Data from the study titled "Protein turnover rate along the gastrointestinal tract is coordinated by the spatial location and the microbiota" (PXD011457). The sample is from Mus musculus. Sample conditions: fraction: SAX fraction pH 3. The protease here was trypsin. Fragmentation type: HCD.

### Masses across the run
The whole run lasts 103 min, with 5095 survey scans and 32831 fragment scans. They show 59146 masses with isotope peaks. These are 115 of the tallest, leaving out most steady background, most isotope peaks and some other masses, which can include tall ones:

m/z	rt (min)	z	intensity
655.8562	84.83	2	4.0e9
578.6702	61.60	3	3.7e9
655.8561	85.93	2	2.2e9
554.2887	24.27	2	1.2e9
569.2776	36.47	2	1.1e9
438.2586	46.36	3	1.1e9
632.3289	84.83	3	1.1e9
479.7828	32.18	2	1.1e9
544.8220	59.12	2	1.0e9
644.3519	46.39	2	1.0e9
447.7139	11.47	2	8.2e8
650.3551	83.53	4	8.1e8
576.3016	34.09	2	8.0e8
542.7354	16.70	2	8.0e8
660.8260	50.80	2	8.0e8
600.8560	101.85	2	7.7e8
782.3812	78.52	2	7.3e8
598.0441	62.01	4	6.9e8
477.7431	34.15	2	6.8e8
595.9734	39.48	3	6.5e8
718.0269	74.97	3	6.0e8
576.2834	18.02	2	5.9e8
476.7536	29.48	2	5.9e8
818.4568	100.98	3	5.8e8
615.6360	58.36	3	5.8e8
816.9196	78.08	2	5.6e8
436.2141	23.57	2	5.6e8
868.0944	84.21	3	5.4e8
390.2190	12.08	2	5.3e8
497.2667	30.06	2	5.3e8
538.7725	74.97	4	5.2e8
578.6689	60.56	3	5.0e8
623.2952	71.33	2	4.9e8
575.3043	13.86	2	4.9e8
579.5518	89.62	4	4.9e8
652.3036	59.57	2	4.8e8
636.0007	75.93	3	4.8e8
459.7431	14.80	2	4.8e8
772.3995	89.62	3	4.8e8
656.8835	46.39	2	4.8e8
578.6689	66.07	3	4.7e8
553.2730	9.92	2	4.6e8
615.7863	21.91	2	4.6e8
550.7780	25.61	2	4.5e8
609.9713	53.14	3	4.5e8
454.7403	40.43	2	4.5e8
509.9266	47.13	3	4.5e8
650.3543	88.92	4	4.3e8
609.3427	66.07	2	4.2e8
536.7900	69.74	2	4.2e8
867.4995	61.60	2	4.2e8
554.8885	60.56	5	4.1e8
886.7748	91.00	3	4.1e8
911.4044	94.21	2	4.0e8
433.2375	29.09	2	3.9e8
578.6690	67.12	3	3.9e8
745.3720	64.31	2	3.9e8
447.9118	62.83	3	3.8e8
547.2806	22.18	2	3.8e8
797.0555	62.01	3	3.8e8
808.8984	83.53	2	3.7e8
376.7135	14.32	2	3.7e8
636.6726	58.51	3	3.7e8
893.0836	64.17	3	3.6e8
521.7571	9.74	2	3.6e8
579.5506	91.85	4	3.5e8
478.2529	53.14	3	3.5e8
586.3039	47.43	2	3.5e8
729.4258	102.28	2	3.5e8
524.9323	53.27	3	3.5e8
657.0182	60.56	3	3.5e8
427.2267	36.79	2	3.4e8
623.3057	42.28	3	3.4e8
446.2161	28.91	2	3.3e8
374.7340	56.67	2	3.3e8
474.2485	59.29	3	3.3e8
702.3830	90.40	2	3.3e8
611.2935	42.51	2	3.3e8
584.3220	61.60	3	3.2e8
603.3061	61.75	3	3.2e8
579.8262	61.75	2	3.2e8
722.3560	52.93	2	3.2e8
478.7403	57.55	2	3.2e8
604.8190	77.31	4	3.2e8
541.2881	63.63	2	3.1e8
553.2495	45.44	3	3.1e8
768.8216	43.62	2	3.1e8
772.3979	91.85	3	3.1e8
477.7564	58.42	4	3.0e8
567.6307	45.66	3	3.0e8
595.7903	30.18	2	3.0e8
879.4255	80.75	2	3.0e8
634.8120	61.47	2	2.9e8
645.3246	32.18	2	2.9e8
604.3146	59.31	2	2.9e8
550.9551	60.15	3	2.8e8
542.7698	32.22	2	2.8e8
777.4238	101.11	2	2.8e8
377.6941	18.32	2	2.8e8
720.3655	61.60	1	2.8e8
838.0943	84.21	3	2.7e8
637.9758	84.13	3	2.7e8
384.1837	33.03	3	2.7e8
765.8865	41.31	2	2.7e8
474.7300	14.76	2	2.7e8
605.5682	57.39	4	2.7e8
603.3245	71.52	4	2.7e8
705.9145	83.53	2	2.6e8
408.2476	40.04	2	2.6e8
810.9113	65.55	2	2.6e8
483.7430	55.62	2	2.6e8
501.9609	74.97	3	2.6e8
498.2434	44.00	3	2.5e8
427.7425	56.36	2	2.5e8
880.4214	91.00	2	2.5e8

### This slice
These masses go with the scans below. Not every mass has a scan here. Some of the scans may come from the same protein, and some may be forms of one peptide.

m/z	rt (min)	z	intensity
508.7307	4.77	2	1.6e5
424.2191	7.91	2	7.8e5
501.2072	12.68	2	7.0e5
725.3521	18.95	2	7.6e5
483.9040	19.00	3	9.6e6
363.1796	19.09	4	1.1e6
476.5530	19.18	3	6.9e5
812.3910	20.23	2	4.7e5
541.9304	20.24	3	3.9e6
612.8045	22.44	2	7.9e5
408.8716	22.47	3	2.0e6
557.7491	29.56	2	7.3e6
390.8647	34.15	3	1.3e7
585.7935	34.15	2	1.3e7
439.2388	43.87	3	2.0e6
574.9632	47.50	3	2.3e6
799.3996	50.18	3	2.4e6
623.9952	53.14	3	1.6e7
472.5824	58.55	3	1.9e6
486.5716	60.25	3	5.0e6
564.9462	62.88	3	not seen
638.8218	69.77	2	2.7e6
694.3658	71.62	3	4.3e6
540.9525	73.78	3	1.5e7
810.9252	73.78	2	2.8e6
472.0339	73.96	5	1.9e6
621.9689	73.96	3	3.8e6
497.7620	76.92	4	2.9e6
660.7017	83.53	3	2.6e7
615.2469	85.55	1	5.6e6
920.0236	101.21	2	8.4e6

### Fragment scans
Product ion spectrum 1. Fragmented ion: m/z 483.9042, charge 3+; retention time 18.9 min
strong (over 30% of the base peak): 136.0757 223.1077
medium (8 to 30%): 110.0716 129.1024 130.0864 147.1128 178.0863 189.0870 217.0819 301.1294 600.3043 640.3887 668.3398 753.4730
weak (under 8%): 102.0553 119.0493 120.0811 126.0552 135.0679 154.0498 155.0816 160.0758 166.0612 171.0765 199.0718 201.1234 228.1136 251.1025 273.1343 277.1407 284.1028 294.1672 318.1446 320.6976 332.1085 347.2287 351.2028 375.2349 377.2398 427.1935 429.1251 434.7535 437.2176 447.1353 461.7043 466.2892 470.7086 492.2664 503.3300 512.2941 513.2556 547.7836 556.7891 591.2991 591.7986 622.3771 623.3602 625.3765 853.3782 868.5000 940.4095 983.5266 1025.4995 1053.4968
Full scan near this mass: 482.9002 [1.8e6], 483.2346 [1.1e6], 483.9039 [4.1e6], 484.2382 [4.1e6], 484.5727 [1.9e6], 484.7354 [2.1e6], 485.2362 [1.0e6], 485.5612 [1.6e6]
Explained peaks:
147.11,y1
347.23,y3
503.33,y4
640.39,y5
320.70,y5++
753.47,y6
377.24,y6++
868.50,y7
434.75,y7++
983.53,y8
492.27,y8++
556.79,y9++
600.30,y10++
251.10,b2
129.10,y1-H2O
130.09,y1-NH3
622.38,y5-H2O
623.36,y5-NH3
547.78,y9-H2O++
591.30,y10-H2O++
223.11,a2
189.09,int SE-CO
199.07,int SE-H2O
201.12,int SI
217.08,int SE
294.17,int HR
332.11,int SED
447.14,int SEDD
102.06,immonium E
110.07,immonium H
136.08,immonium Y
591.80,y10-H2O++ isotope
Suggested sequence: SYSEDDIHRSIK, very high, 99%
Source protein: YTH domain-containing family protein 2 (Ythdf2, Q91YT7) (or a close relative)

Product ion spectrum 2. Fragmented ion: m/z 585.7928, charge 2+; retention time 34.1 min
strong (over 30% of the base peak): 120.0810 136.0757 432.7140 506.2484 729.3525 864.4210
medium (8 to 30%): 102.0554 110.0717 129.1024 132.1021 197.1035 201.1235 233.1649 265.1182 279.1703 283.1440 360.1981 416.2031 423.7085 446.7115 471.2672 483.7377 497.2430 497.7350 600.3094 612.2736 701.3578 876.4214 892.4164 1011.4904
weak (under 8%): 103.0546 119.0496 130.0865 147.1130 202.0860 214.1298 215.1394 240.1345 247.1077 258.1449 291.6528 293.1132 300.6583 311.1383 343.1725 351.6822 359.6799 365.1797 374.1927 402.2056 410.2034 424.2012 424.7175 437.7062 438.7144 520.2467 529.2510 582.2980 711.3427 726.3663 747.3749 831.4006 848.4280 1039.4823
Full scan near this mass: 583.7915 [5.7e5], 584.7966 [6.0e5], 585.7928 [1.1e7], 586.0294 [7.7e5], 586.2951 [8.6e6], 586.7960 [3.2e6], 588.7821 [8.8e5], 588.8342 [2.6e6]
Explained peaks:
132.10,y1
279.17,y2
214.13,b2
343.17,b3
471.27,b4
600.31,b5
300.66,b5++
729.35,b6
365.18,b6++
892.42,b7
446.71,b7++
1039.48,b8
520.25,b8++
197.10,b2-NH3
582.30,b5-H2O
291.65,b5-H2O++
711.34,b6-H2O
437.71,b7-H2O++
701.36,a6
864.42,a7
1011.49,a8
240.13,int EK-H2O
258.14,int EK
265.12,int EY-CO
283.14,int YF-CO
293.11,int EY
311.14,int YF
102.06,immonium E
120.08,immonium F
136.08,immonium Y
Suggested sequence: GREKEEYFI, very high, 99%
Source protein: Small cell adhesion glycoprotein (Smagp, Q99KC7)

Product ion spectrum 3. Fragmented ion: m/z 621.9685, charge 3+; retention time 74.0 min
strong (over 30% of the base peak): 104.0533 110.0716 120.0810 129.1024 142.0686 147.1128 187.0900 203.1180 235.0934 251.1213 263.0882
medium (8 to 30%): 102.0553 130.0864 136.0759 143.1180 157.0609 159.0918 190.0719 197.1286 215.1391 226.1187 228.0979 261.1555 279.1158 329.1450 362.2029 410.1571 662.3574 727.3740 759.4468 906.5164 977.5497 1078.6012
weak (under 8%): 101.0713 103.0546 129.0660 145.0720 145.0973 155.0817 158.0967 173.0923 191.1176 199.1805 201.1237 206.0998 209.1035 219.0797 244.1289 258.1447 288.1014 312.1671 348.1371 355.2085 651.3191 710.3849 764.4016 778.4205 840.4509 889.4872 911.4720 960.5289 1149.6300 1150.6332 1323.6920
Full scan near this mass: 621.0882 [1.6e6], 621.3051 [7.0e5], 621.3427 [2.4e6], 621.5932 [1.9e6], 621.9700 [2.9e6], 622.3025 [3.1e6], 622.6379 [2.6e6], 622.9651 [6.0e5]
Explained peaks:
147.11,y1
261.16,y2
362.20,y3
759.45,y6
906.52,y7
977.55,y8
1078.60,y9
1149.63,y10
1323.69,y12
662.36,y12++
263.09,b2
410.16,b3
129.10,y1-H2O
130.09,y1-NH3
244.13,y2-NH3
173.09,y3-NH3++
889.49,y7-NH3
960.53,y8-NH3
235.09,a2
197.13,int IT-H2O
215.14,int IT
219.08,int MS
251.12,int MF-CO
279.12,int MF
101.07,immonium Q
104.05,immonium M
120.08,immonium F
1150.63,y10 isotope
Suggested sequence: MMFMSSATAFQRITNK, very high, 99%
Source protein: Microsomal glutathione S-transferase 1 (Mgst1, Q91VS7)

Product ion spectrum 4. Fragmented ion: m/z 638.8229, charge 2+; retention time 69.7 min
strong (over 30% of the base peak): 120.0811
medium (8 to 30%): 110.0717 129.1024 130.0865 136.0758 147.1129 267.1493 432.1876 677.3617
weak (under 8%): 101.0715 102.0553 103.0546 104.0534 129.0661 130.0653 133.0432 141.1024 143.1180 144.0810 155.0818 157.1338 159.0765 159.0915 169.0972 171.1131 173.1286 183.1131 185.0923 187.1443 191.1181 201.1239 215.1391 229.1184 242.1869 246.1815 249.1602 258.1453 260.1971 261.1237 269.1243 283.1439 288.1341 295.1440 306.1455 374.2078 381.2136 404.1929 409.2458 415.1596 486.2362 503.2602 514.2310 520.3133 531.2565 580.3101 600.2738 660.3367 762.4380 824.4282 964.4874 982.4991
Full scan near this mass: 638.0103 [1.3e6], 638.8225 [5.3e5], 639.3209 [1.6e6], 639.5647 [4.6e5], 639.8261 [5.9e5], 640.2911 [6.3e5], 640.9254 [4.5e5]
Explained peaks:
147.11,y1
246.18,y2
409.25,y3
580.31,y5
677.36,y6
824.43,y7
982.50,y9
295.14,b2
129.10,y1-H2O
130.09,y1-NH3
660.34,y6-NH3
964.49,y9-H2O
267.15,a2
155.08,int PG
159.08,int GT
269.12,int PGN
288.13,int FGT-H2O
306.15,int FGT
432.19,int PGNY
531.26,int PGNYV
120.08,immonium F
136.08,immonium Y
Suggested sequence: FFGTFPGNYVK, very high, 99%
Source protein: Isoform 5 of Sorbin and SH3 domain-containing protein 2 (Sorbs2, Q3UTJ2-5) (or a close relative)

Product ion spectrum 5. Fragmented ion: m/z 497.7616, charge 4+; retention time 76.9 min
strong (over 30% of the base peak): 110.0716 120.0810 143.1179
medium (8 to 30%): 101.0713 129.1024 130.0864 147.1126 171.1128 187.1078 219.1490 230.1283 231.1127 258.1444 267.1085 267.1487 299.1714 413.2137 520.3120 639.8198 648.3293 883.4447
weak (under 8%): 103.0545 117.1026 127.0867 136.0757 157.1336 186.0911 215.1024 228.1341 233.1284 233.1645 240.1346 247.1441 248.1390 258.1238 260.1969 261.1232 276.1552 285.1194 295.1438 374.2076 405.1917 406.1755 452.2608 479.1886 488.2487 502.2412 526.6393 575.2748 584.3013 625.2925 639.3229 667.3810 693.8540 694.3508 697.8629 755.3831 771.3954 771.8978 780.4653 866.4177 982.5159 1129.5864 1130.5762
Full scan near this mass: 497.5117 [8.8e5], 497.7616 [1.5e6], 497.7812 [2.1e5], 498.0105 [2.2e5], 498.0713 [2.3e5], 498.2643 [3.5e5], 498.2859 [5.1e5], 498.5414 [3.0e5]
Explained peaks:
147.11,y1
276.16,y2
413.21,y3
625.29,y5
584.30,y10++
648.33,y11++
697.86,y12++
771.40,y13++
171.11,b2
299.17,b3
129.10,y1-H2O
130.09,y1-NH3
258.14,y2-H2O
639.82,y11-NH3++
143.12,a2
219.15,int FV-CO
228.13,int VQ
247.14,int FV
267.11,int HE
267.15,int FF-CO
295.14,int FF
479.19,int PDHE
101.07,immonium Q
110.07,immonium H
120.08,immonium F
771.90,y13++ isotope
Suggested sequence: AVQFFVQALRMAPDHEK via the M+1 peak, very high, 99%
Source protein: DnaJ homolog subfamily C member 7 (Dnajc7, Q9QYI3)

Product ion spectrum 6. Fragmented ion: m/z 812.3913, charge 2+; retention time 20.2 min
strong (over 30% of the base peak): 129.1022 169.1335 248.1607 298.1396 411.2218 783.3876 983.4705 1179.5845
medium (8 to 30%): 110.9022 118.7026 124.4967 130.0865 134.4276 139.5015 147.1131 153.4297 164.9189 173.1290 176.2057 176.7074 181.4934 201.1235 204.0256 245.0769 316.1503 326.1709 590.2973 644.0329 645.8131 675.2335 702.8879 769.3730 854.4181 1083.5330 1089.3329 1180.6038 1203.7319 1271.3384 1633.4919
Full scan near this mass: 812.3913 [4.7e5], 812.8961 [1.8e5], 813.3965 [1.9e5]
Explained peaks:
147.11,y1
248.16,y2
411.22,y3
783.39,y6
854.42,y7
983.47,y8
1179.58,y10
590.30,y10++
201.12,b2
316.15,b3
129.10,y1-H2O
130.09,y1-NH3
645.81,y11-H2O++
298.14,b3-H2O
173.13,a2
245.08,int DE
326.17,int EPV
Suggested sequence: LSDEPVEAKEDYTK, very high, 99%
Source protein: Ribonuclease H2 subunit B (Rnaseh2b, Q80ZV0)

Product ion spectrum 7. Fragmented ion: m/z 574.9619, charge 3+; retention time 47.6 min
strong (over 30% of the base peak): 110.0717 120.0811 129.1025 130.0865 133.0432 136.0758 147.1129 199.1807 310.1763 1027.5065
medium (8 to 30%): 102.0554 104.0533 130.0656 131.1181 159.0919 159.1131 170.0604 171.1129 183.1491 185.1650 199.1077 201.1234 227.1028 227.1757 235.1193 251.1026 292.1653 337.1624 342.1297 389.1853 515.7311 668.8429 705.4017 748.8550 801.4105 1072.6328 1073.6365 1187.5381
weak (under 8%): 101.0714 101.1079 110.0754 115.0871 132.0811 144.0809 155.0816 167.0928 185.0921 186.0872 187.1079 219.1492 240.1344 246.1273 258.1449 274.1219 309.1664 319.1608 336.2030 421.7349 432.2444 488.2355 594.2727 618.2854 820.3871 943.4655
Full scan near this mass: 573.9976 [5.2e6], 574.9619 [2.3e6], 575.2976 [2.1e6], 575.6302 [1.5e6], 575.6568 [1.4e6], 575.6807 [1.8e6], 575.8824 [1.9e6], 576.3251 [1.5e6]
Explained peaks:
147.11,y1
310.18,y2
668.84,y11++
748.86,y12++
227.18,b2
129.10,y1-H2O
130.09,y1-NH3
292.17,y2-H2O
199.18,a2
101.11,immonium K
102.06,immonium E
133.04,immonium C(cam)
136.08,immonium Y
Suggested sequence: LLC[+57.0215]PEERISVTDYK, high, 90%
Source protein: Adenylyltransferase and sulfurtransferase MOCS3 (Mocs3, A2BDX3)

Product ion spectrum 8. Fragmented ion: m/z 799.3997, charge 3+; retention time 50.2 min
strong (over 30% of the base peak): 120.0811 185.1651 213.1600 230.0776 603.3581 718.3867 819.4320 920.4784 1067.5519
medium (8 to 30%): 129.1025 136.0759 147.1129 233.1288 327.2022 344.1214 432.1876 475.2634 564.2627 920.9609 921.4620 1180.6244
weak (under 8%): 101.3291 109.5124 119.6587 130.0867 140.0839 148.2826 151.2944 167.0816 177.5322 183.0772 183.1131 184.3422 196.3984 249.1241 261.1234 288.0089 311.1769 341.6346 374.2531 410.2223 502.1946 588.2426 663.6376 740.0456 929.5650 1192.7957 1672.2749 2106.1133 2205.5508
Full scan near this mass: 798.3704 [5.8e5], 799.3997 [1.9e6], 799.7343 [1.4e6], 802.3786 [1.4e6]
Explained peaks:
147.11,y1
374.25,y3
603.36,y6
718.39,y7
819.43,y8
410.22,y8++
920.48,y9
1067.55,y10
1180.62,y11
920.96,y18++
213.16,b2
327.20,b3
129.10,y1-H2O
130.09,y1-NH3
185.17,a2
230.08,int ND
233.13,int PY-CO
249.12,int FT
261.12,int PY
344.12,int NDN
432.19,int NPYG
120.08,immonium F
136.08,immonium Y
Suggested sequence: IVNDNPYGNGTAIFTTN[+0.9840]GATARK, very high, 99%
Source protein: Methylmalonate-semialdehyde/malonate-semialdehyde dehydrogenase [acylating], mitochondrial (Aldh6a1, Q9EQ20)

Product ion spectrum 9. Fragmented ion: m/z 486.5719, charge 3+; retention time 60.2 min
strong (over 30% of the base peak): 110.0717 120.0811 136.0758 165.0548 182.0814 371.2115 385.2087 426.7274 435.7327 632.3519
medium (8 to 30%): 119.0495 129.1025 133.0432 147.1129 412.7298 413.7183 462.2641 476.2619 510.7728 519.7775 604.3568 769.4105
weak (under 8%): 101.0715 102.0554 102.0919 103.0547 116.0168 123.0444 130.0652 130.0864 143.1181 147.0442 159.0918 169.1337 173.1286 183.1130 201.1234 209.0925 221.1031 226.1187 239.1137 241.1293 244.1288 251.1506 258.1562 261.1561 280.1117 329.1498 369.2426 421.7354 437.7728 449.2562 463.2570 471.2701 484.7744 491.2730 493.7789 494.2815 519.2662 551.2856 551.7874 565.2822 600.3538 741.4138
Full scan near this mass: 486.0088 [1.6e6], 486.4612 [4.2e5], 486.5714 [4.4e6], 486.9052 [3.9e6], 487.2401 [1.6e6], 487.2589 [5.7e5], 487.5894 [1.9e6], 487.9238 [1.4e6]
Explained peaks:
182.08,y1
329.15,y2
519.27,b5
632.35,b6
769.41,b7
385.21,b7++
435.73,b8++
565.28,b10++
426.73,b8-H2O++
476.26,b9-H2O++
491.27,a5
604.36,a6
741.41,a7
173.13,int TV-CO
183.11,int TV-H2O
201.12,int TV
221.10,int HT-H2O
239.11,int HT
251.15,int LH
110.07,immonium H
120.08,immonium F
133.04,immonium C(cam)
136.08,immonium Y
Suggested sequence: SGRAFLHTVC[+57.0215]FY, very high, 99%
Source protein: RNA polymerase II subunit A C-terminal domain phosphatase SSU72 (Ssu72, Q9CY97)

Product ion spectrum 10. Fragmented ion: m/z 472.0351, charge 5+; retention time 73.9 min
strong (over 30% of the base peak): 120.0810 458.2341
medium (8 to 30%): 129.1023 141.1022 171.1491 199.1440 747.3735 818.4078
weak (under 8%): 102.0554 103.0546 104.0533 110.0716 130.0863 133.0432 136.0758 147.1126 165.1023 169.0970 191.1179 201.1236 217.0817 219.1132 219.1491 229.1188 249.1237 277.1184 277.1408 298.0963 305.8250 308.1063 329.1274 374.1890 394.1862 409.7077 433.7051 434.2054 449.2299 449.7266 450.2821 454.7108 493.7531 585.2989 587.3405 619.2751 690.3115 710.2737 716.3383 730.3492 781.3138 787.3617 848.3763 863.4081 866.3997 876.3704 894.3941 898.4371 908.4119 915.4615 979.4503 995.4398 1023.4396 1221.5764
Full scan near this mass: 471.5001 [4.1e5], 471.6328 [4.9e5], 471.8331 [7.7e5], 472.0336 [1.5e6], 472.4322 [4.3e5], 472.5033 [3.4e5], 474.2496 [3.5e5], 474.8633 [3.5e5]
Explained peaks:
147.11,y1
450.28,y3
587.34,y4
747.37,y5
374.19,y5++
818.41,y6
409.71,y6++
915.46,y7
458.23,y7++
305.83,y7+++
493.75,y8++
199.14,b2
908.41,b7
454.71,b7++
979.45,b8
1221.58,b10
129.10,y1-H2O
130.09,y1-NH3
730.35,y5-NH3
898.44,y7-NH3
619.28,b5-H2O
171.15,a2
141.10,int AP-CO
169.10,int AP
191.12,int FA-CO
219.11,int FA
249.12,int EF-CO
277.12,int EF
298.10,int C[+57.0215]H
308.11,int FC[+57.0215]
329.13,int PAC[+57.0215]
102.06,immonium E
104.05,immonium M
110.07,immonium H
120.08,immonium F
133.04,immonium C(cam)
Suggested sequence: VVFC[+57.0215]MDRALEFAPAC[+57.0215]HRFK via the M+2 peak, very high, 99%
Source protein: DnaJ homolog subfamily C member 7 (Dnajc7, Q9QYI3)

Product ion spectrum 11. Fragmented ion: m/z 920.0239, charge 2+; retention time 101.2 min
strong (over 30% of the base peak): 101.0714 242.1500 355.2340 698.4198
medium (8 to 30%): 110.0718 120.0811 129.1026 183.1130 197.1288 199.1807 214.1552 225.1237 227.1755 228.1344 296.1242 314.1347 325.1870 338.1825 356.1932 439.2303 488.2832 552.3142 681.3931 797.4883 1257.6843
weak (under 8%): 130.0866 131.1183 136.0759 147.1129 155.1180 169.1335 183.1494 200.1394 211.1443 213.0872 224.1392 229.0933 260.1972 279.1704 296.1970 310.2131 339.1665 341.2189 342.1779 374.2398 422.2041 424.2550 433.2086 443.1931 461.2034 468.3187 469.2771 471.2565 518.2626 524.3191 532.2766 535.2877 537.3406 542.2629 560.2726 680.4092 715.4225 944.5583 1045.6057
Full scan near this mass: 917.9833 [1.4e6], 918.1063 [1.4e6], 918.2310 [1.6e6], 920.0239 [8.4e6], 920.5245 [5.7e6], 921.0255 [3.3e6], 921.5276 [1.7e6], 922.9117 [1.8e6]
Explained peaks:
147.11,y1
260.20,y2
374.24,y3
488.28,y4
698.42,y6
797.49,y7
944.56,y8
1045.61,y9
1257.68,y11
227.18,b2
355.23,b3
468.32,b4
129.10,y1-H2O
130.09,y1-NH3
471.26,y4-NH3
681.39,y6-NH3
199.18,a2
169.13,int VP-CO
183.15,int PL-CO
197.13,int VP
200.14,int LN-CO
211.14,int PL
213.09,int PD
214.16,int LQ-CO
228.13,int LN
229.09,int NN
242.15,int LQ
296.12,int PDT-H2O
310.21,int VPL
314.13,int PDT
325.19,int LNP
342.18,int LNN
356.19,int QLN
424.26,int VPLN
439.23,int PLNN
461.20,int PDTF
469.28,int LQLN
552.31,int PLNNL
560.27,int PDTFV
101.07,immonium Q
120.08,immonium F
Suggested sequence: ILQLNPDTFVPLNNLK, very high, 99%
Source protein: Leucine-rich repeat-containing protein 19 (Lrrc19, Q8BZT5)

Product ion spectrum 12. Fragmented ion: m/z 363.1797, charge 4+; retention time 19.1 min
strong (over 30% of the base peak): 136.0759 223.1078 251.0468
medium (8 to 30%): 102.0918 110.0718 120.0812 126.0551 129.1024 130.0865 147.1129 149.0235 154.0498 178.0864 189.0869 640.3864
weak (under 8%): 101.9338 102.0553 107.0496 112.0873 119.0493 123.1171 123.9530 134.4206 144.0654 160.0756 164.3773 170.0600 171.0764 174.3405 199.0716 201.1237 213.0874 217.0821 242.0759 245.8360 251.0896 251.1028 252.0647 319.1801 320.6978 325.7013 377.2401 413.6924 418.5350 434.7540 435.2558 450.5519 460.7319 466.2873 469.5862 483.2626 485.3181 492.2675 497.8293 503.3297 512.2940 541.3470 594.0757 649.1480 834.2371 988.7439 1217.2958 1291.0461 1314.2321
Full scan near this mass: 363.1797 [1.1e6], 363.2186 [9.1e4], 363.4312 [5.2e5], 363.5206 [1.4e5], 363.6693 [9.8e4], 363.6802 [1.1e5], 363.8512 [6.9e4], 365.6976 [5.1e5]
The same neutral mass as scan 1, at another charge and at about the same time. Shared peaks include scan 1's b2, y1, y4, y5, y5++, y6++, y7++ and y8++.
Explained peaks:
147.11,y1
503.33,y4
640.39,y5
320.70,y5++
377.24,y6++
434.75,y7++
492.27,y8++
251.10,b2
129.10,y1-H2O
130.09,y1-NH3
485.32,y4-H2O
483.26,y8-H2O++
223.11,a2
189.09,int SE-CO
199.07,int SE-H2O
201.12,int SI
217.08,int SE
102.06,immonium E
110.07,immonium H
112.09,immonium R-NH3
136.08,immonium Y
Suggested sequence: SYSEDDIHRSIK, very high, 99%
Source protein: YTH domain-containing family protein 2 (Ythdf2, Q91YT7) (or a close relative)

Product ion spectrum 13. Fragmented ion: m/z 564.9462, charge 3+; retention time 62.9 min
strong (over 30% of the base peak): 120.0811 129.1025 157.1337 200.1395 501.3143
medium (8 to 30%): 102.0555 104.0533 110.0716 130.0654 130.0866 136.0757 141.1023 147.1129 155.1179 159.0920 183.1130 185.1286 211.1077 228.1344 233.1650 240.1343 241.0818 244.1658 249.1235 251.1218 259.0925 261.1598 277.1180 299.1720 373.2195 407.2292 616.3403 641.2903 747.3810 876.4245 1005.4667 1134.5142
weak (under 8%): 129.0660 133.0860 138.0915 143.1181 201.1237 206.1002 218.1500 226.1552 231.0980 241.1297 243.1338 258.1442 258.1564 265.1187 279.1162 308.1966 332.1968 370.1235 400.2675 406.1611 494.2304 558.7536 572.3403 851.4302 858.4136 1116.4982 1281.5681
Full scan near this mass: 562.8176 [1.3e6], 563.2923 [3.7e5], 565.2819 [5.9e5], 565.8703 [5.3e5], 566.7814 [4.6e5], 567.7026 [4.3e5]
Explained peaks:
147.11,y1
244.17,y2
400.27,y3
501.31,y4
616.34,y5
747.38,y6
876.42,y7
1005.47,y8
1134.51,y9
1281.57,y10
641.29,y10++
228.13,b2
299.17,b3
129.10,y1-H2O
130.09,y1-NH3
226.16,y2-H2O
858.41,y7-H2O
494.23,y8-H2O++
1116.50,y9-H2O
558.75,y9-H2O++
211.11,b2-NH3
200.14,a2
157.13,int LA-CO
185.13,int LA
231.10,int EE-CO
233.17,int LF-CO
241.08,int EE-H2O
249.12,int FE-CO
258.16,int TR
259.09,int EE
261.16,int LF
277.12,int FE
332.20,int ALF
406.16,int FEE
102.06,immonium E
104.05,immonium M
120.08,immonium F
Suggested sequence: NLALFEEEMDTRPK, very high, 99%
Source protein: Solute carrier family 12 member 6 (Slc12a6, Q924N4)

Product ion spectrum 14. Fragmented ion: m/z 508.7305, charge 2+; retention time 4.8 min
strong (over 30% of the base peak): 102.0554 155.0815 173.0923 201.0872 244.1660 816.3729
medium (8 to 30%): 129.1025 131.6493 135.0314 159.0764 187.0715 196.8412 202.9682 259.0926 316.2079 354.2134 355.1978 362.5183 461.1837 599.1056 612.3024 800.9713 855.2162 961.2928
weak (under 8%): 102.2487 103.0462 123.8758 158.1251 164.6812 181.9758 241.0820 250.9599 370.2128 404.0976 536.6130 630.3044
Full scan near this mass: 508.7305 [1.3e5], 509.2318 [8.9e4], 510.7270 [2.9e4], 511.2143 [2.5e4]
Explained peaks:
244.17,y2
630.30,y5
816.37,y7
201.09,b2
129.10,y1-H2O
354.21,y3-H2O
355.20,y3-NH3
612.30,y5-H2O
173.09,a2
159.08,int EG-CO
187.07,int EG
241.08,int EE-H2O
259.09,int EE
102.06,immonium E
Suggested sequence: AEGEEEQPK, high, 90%
Source protein: Protein XRP2 (Rp2, Q9EPK2)

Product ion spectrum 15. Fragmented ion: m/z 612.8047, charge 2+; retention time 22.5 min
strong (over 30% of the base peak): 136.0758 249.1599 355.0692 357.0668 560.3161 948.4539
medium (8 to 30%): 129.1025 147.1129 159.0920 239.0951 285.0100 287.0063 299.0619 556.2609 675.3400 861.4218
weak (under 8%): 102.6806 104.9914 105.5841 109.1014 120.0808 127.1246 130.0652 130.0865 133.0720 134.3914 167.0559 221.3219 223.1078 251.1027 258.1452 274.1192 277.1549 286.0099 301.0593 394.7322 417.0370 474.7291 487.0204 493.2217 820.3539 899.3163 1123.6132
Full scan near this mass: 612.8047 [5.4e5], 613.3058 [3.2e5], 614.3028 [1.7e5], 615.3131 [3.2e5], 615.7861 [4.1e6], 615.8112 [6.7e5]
Explained peaks:
147.11,y1
560.32,y4
675.34,y5
861.42,y6
948.45,y7
474.73,y7++
556.26,y8++
277.15,b2
129.10,y1-H2O
130.09,y1-NH3
258.15,y2-H2O
249.16,a2
223.11,int YS-CO
251.10,int YS
274.12,int SW
136.08,immonium Y
159.09,immonium W
Suggested sequence: LYSWDQREK, very high, 99%
Source protein: Protein XRP2 (Rp2, Q9EPK2)

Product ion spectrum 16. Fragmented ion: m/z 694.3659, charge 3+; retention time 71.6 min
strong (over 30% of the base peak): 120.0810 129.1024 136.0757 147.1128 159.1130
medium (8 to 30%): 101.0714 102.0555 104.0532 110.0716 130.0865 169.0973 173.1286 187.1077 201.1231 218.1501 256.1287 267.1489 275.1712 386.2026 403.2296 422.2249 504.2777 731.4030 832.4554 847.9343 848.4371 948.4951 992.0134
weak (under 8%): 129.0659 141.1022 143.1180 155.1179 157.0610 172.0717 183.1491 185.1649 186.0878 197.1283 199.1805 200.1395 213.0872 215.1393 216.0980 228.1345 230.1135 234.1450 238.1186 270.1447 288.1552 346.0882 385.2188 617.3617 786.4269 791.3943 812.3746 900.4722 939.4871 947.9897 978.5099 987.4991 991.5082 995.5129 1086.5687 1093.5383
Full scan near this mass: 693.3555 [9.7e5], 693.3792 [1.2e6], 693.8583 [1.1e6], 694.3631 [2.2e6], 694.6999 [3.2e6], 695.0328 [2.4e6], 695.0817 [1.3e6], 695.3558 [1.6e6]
Explained peaks:
147.11,y1
218.15,y2
275.17,y3
403.23,y4
504.28,y5
617.36,y6
731.40,y7
832.46,y8
995.51,y9
791.39,y14++
847.93,y15++
947.99,y17++
991.51,y18++
187.11,b2
1086.57,b10
129.10,y1-H2O
130.09,y1-NH3
200.14,y2-H2O
201.12,y2-NH3
385.22,y4-H2O
386.20,y4-NH3
939.49,y17-NH3++
169.10,b2-H2O
256.13,b3-H2O
159.11,a2
129.07,int GA
186.09,int AN
197.13,int LT-H2O
215.14,int LT
216.10,int TN
228.13,int LN
230.11,int TQ
270.14,int SSL-H2O
288.16,int SSL
101.07,immonium Q
104.05,immonium M
136.08,immonium Y
848.44,y15++ isotope
948.50,y17++ isotope
992.01,y18++ isotope
Suggested sequence: VSSLLNRMANYTNLTQGAK, very high, 99%
Source protein: Solute carrier family 12 member 6 (Slc12a6, Q924N4)

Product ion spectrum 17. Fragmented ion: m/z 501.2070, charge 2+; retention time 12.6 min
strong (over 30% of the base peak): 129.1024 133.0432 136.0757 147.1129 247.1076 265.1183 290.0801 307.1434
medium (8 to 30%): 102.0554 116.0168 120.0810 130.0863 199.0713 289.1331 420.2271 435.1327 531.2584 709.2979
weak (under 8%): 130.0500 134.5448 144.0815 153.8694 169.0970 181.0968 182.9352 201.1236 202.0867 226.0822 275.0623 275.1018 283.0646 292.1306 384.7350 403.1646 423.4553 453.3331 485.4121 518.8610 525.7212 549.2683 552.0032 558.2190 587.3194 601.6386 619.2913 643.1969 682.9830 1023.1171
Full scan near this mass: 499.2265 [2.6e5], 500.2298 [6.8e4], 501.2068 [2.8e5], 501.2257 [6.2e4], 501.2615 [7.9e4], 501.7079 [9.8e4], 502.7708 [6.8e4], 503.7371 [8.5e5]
Explained peaks:
147.11,y1
307.14,y2
420.23,y3
549.27,y4
709.30,y5
129.10,y1-H2O
130.09,y1-NH3
289.13,y2-H2O
531.26,y4-H2O
275.10,b2-H2O
435.13,b3-H2O
102.06,a1
265.12,a2
290.08,int C[+57.0215]E
403.16,int C[+57.0215]EL
133.04,immonium C(cam)
136.08,immonium Y
Suggested sequence: EYC[+57.0215]ELC[+57.0215]K, very high, 99%
Source protein: E3 ubiquitin-protein ligase MARCHF6 (Marchf6, Q6ZQ89)

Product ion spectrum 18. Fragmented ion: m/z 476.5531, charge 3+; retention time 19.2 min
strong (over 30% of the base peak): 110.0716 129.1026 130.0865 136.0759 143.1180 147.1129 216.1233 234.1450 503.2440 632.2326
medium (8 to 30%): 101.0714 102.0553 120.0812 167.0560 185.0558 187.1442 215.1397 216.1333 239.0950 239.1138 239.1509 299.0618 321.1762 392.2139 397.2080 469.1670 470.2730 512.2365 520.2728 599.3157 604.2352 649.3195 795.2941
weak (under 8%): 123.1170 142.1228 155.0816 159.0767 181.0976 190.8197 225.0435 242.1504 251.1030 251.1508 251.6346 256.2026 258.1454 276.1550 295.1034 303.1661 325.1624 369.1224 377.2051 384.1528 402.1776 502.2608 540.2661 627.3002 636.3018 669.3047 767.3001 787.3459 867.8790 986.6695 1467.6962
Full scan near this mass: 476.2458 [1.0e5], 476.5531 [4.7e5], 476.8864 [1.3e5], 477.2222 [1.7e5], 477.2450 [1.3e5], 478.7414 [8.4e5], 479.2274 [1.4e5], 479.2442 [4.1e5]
Explained peaks:
147.11,y1
234.15,y2
321.18,y3
392.21,y4
520.27,y5
469.17,b4
632.23,b5
795.29,b6
129.10,y1-H2O
130.09,y1-NH3
216.13,y2-H2O
303.17,y3-H2O
502.26,y5-H2O
503.24,y5-NH3
251.63,y5-H2O++
540.27,y9-NH3++
604.24,a5
767.30,a6
159.08,int AS
239.11,int TH
242.15,int IQ
402.18,int THY
101.07,immonium Q
110.07,immonium H
136.08,immonium Y
Suggested sequence: DDTHYYIQASSK, very high, 99%
Source protein: Pleckstrin-2 (Plek2, Q9WV52)

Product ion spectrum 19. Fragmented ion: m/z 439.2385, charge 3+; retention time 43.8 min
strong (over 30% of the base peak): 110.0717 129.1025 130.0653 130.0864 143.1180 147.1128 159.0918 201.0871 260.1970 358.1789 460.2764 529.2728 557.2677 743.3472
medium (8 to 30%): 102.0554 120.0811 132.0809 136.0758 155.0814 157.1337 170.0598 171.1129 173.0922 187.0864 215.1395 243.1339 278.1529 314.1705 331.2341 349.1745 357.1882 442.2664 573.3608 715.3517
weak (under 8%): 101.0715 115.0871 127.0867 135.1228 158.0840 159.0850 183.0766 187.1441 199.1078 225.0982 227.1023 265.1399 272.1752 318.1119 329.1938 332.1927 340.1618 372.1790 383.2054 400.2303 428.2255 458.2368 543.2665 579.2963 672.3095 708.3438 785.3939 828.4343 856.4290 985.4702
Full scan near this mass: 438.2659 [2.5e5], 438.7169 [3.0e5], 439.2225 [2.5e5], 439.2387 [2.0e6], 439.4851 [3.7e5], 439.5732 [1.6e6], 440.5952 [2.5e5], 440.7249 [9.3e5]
Explained peaks:
147.11,y1
260.20,y2
331.23,y3
460.28,y4
573.36,y5
201.09,b2
357.19,b3
428.23,b4
557.27,b5
743.35,b6
372.18,b6++
856.43,b7
985.47,b8
129.10,y1-H2O
130.09,y1-NH3
442.27,y4-H2O
183.08,b2-H2O
340.16,b3-NH3
173.09,a2
329.19,a3
400.23,a4
529.27,a5
715.35,a6
828.43,a7
215.14,int IE-CO
243.13,int IE
314.17,int IEA
543.27,int RAEW
102.06,immonium E
159.09,immonium W
Suggested sequence: AERAEWIEAIK, very high, 99%
Source protein: Pleckstrin-2 (Plek2, Q9WV52)

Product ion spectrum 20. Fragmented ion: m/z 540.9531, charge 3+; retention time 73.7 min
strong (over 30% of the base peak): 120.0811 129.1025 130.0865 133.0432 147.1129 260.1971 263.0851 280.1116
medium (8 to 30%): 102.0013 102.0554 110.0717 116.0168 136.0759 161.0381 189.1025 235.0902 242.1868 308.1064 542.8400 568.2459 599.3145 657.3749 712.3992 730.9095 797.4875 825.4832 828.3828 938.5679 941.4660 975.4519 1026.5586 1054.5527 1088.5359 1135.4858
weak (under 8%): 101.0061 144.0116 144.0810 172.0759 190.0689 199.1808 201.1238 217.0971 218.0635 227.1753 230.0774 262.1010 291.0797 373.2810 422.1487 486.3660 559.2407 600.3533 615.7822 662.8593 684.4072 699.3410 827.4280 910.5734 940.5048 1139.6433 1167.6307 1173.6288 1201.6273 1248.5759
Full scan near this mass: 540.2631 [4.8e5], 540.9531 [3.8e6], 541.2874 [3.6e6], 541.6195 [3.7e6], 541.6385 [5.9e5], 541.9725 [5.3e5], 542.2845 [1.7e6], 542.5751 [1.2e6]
Explained peaks:
147.11,y1
260.20,y2
373.28,y3
486.37,y4
542.84,y9++
600.35,y10++
657.37,y11++
730.91,y12++
308.11,b2
422.15,b3
1135.49,b9
568.25,b9++
1248.58,b10
129.10,y1-H2O
130.09,y1-NH3
242.19,y2-H2O
559.24,b9-H2O++
615.78,b10-H2O++
133.04,a1
280.11,a2
199.18,int LL-CO
227.18,int LL
230.08,int ND
102.06,immonium E
120.08,immonium F
Suggested sequence: C[+57.0215]FNDLRAEELLLK, very high, 99%
Source protein: Caspase-6 (Casp6, O08738)

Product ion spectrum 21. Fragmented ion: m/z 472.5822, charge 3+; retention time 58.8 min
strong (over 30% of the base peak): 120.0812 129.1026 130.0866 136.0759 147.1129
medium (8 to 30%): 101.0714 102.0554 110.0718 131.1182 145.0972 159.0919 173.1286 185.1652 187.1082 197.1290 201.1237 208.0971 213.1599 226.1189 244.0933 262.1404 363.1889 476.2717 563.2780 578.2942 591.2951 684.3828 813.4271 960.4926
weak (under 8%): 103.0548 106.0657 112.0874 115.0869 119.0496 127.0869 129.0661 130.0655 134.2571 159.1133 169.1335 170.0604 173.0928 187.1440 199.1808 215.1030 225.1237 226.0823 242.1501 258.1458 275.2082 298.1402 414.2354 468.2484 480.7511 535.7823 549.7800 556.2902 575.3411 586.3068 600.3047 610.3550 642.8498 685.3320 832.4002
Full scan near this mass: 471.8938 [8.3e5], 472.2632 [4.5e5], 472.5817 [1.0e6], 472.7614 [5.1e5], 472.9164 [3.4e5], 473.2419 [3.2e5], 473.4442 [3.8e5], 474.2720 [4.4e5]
Explained peaks:
147.11,y1
684.38,y5
813.43,y6
960.49,y7
480.75,y7++
242.15,b2
129.10,y1-H2O
130.09,y1-NH3
201.12,y2-NH3
225.12,b2-NH3
101.07,immonium Q
102.06,immonium E
112.09,immonium R-NH3
120.08,immonium F
136.08,immonium Y
Suggested sequence: LQDVFEFRYAK, very high, 99%
Source protein: Bromodomain-containing protein 2 (Brd2, Q7JJ13)

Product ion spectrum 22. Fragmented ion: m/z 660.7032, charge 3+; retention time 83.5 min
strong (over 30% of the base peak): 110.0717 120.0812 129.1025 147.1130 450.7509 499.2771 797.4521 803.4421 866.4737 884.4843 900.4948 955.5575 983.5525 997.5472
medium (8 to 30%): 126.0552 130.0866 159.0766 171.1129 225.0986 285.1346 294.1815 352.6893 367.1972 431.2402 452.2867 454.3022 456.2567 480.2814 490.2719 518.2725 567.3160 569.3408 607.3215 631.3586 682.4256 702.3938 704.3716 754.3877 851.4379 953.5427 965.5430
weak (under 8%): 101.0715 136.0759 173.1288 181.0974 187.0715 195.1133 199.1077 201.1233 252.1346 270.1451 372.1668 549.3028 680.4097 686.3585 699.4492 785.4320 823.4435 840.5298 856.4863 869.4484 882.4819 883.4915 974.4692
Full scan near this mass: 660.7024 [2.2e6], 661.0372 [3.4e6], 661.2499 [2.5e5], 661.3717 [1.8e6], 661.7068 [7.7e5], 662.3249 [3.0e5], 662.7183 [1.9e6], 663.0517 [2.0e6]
Explained peaks:
147.11,y1
294.18,y2
431.24,y3
518.27,y4
631.36,y5
702.39,y6
803.44,y7
900.49,y8
450.75,y8++
997.55,y9
499.28,y9++
187.07,b2
456.26,b4
569.34,b5
682.43,b6
797.45,b7
884.48,b8
983.55,b9
129.10,y1-H2O
130.09,y1-NH3
785.43,y7-H2O
882.48,y8-H2O
490.27,y9-H2O++
866.47,b8-H2O
965.54,b9-H2O
159.08,a2
856.49,a8
955.56,a9
171.11,int PT-CO
173.13,int IS-CO
181.10,int PT-H2O
195.11,int PP
199.11,int PT
201.12,int IS
225.10,int SH
252.13,int PTA-H2O
270.15,int PTA
285.13,int HF
367.20,int PPTA
372.17,int SHF
480.28,int PPTAI
567.32,int PPTAIS
607.32,int PTAISH
110.07,immonium H
120.08,immonium F
Suggested sequence: DAIRLLDSVPPTAISHFK, very high, 99%
Source protein: Nucleolar RNA helicase 2 (Ddx21, Q9JIK5)

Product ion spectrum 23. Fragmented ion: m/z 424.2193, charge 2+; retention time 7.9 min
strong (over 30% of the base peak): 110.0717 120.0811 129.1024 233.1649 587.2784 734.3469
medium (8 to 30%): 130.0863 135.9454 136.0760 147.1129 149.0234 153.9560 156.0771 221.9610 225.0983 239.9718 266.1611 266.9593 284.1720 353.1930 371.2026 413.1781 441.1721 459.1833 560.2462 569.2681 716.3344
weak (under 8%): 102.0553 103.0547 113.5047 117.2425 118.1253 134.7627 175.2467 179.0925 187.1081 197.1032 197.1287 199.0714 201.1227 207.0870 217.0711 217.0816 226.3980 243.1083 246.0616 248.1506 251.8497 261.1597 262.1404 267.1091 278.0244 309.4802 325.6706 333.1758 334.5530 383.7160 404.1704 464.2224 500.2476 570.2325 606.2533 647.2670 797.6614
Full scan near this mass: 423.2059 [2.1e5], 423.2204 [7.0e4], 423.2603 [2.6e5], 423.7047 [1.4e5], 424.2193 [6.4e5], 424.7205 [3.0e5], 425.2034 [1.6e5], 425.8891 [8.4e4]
Explained peaks:
147.11,y1
284.17,y2
371.20,y3
500.25,y4
587.28,y5
734.35,y6
261.16,b2
129.10,y1-H2O
130.09,y1-NH3
266.16,y2-H2O
353.19,y3-H2O
569.27,y5-H2O
716.33,y6-H2O
233.16,a2
197.10,int SH-CO
199.07,int SE-H2O
207.09,int SH-H2O
217.08,int SE
225.10,int SH
441.17,int SESH
102.06,immonium E
110.07,immonium H
120.08,immonium F
Suggested sequence: IFSESHK, very high, 99%
Source protein: Integrator complex subunit 13 (IntS13, Q8QZV7)

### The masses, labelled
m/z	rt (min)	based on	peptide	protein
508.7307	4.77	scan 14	AEGEEEQPK	Rp2
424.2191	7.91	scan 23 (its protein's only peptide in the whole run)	IFSESHK	IntS13 (rests on one peptide)
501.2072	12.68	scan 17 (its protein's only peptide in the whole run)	EYC[+57.0215]ELC[+57.0215]K	Marchf6 (rests on one peptide)
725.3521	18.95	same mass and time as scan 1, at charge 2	SYSEDDIHRSIK	Ythdf2 (or a close relative)
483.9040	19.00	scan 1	SYSEDDIHRSIK	Ythdf2 (or a close relative)
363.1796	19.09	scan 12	SYSEDDIHRSIK	Ythdf2 (or a close relative)
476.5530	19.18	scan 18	DDTHYYIQASSK	Plek2
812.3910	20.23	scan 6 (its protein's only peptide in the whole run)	LSDEPVEAKEDYTK	Rnaseh2b (rests on one peptide)
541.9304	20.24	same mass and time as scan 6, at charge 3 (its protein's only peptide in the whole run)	LSDEPVEAKEDYTK	Rnaseh2b (rests on one peptide)
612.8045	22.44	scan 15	LYSWDQREK	Rp2
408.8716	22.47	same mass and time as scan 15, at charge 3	LYSWDQREK	Rp2
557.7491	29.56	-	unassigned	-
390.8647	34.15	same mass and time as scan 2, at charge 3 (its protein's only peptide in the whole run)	GREKEEYFI	Smagp (rests on one peptide)
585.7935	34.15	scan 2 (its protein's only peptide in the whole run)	GREKEEYFI	Smagp (rests on one peptide)
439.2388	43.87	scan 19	AERAEWIEAIK	Plek2
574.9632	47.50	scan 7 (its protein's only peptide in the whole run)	LLC[+57.0215]PEERISVTDYK	Mocs3 (rests on one peptide)
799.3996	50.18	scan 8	IVNDNPYGNGTAIFTTN[+0.9840]GATARK	Aldh6a1
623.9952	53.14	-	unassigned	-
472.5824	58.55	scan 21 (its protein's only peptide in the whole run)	LQDVFEFRYAK	Brd2 (rests on one peptide)
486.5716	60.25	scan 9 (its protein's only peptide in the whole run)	SGRAFLHTVC[+57.0215]FY	Ssu72 (rests on one peptide)
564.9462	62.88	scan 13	NLALFEEEMDTRPK	Slc12a6
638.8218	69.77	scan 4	FFGTFPGNYVK	Sorbs2 (or a close relative)
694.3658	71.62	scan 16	VSSLLNRMANYTNLTQGAK	Slc12a6
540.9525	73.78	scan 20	C[+57.0215]FNDLRAEELLLK	Casp6
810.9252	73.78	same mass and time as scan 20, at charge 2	C[+57.0215]FNDLRAEELLLK	Casp6
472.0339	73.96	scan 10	VVFC[+57.0215]MDRALEFAPAC[+57.0215]HRFK via the M+2 peak	Dnajc7
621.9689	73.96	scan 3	MMFMSSATAFQRITNK	Mgst1
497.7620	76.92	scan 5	AVQFFVQALRMAPDHEK via the M+1 peak	Dnajc7
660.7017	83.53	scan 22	DAIRLLDSVPPTAISHFK	Ddx21
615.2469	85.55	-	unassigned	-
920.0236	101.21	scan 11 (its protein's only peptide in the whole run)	ILQLNPDTFVPLNNLK	Lrrc19 (rests on one peptide)

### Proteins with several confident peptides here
- Scans 5 and 10: 2 peptides of DnaJ homolog subfamily C member 7 (Dnajc7, Q9QYI3). These scans cover residues 161-179 and 229-245 of its 494 residues.
- Scans 13 and 16: 2 peptides of Solute carrier family 12 member 6 (Slc12a6, Q924N4). These scans cover residues 132-164 of its 1150 residues.
- Scans 14 and 15: 2 peptides of Protein XRP2 (Rp2, Q9EPK2). These scans cover residues 14-31 of its 347 residues.
- Scans 18 and 19: 2 peptides of Pleckstrin-2 (Plek2, Q9WV52). These scans cover residues 328-350 of its 353 residues.